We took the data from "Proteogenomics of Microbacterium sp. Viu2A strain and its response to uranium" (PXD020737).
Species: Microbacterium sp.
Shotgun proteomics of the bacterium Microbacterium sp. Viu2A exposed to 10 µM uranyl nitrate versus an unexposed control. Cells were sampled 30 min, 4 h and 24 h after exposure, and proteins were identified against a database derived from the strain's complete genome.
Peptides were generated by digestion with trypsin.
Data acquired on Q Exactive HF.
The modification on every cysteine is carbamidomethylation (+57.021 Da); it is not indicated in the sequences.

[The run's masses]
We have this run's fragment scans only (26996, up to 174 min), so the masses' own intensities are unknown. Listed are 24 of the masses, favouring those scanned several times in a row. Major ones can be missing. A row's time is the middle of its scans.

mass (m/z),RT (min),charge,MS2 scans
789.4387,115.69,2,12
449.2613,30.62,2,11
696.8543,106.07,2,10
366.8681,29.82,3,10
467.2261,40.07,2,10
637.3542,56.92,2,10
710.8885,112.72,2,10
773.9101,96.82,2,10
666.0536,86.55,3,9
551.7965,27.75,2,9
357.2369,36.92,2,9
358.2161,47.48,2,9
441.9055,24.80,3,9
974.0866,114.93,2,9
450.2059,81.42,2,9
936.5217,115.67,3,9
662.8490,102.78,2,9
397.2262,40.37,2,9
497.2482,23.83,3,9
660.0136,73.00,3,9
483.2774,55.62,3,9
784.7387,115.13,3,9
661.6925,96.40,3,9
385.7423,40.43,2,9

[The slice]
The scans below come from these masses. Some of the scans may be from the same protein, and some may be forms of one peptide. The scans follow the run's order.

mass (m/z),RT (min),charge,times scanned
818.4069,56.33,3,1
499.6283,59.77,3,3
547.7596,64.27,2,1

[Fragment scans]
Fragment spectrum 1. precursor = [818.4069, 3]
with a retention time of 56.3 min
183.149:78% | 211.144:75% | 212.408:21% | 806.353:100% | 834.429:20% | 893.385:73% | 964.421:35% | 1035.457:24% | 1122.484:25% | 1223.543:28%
Sequence: SVPLPEKAPDPVTSAASPDSADSSK (prob. 90%)
Protein: ABC transmembrane type-1 domain-containing protein (MLI01_15160, A0A4Y4B4D0, Microbacterium maritypicum)
Peak identities: int. PL-CO (183.15), int. PL (211.14), y8 (806.35), y9 (893.39), y10 (964.42), y11 (1035.46), y12 (1122.48), y13 (1223.54)

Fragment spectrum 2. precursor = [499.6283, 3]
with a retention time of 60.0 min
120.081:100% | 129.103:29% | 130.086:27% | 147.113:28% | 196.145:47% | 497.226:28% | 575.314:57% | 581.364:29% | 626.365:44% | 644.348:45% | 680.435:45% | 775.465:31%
Sequence: KIEPIVLETANAAK (prob. 90%)
Protein: Ribosome-binding ATPase YchF (ychF, A0AAD3X3V4, Microbacterium maritypicum)
Peak identities: y1-H2O (129.10), y1-NH3 (130.09), y1 (147.11), y6 (575.31), b5 (581.36), b6 (680.44)

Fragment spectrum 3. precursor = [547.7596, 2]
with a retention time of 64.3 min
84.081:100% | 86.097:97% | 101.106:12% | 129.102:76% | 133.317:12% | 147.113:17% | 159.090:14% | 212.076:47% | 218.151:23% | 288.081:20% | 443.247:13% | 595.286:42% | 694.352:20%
Sequence: DGDLVSFEGR (prob. 90%)
Protein: RNA-binding S4 domain-containing protein (NMQ05_17825, A0ACD4B6L7, Microbacterium maritypicum)
Peak identities: L/I immonium (86.10), b3 (288.08), y5 (595.29), y6 (694.35)

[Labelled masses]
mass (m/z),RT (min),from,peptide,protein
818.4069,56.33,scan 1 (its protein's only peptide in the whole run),SVPLPEKAPDPVTSAASPDSADSSK,ABC transmembrane type-1 domain-containing protein (A0A4Y4B4D0) (rests on one peptide)
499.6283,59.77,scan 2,KIEPIVLETANAAK,ychF
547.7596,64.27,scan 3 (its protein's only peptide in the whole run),DGDLVSFEGR,RNA-binding S4 domain-containing protein (A0ACD4B6L7) (rests on one peptide)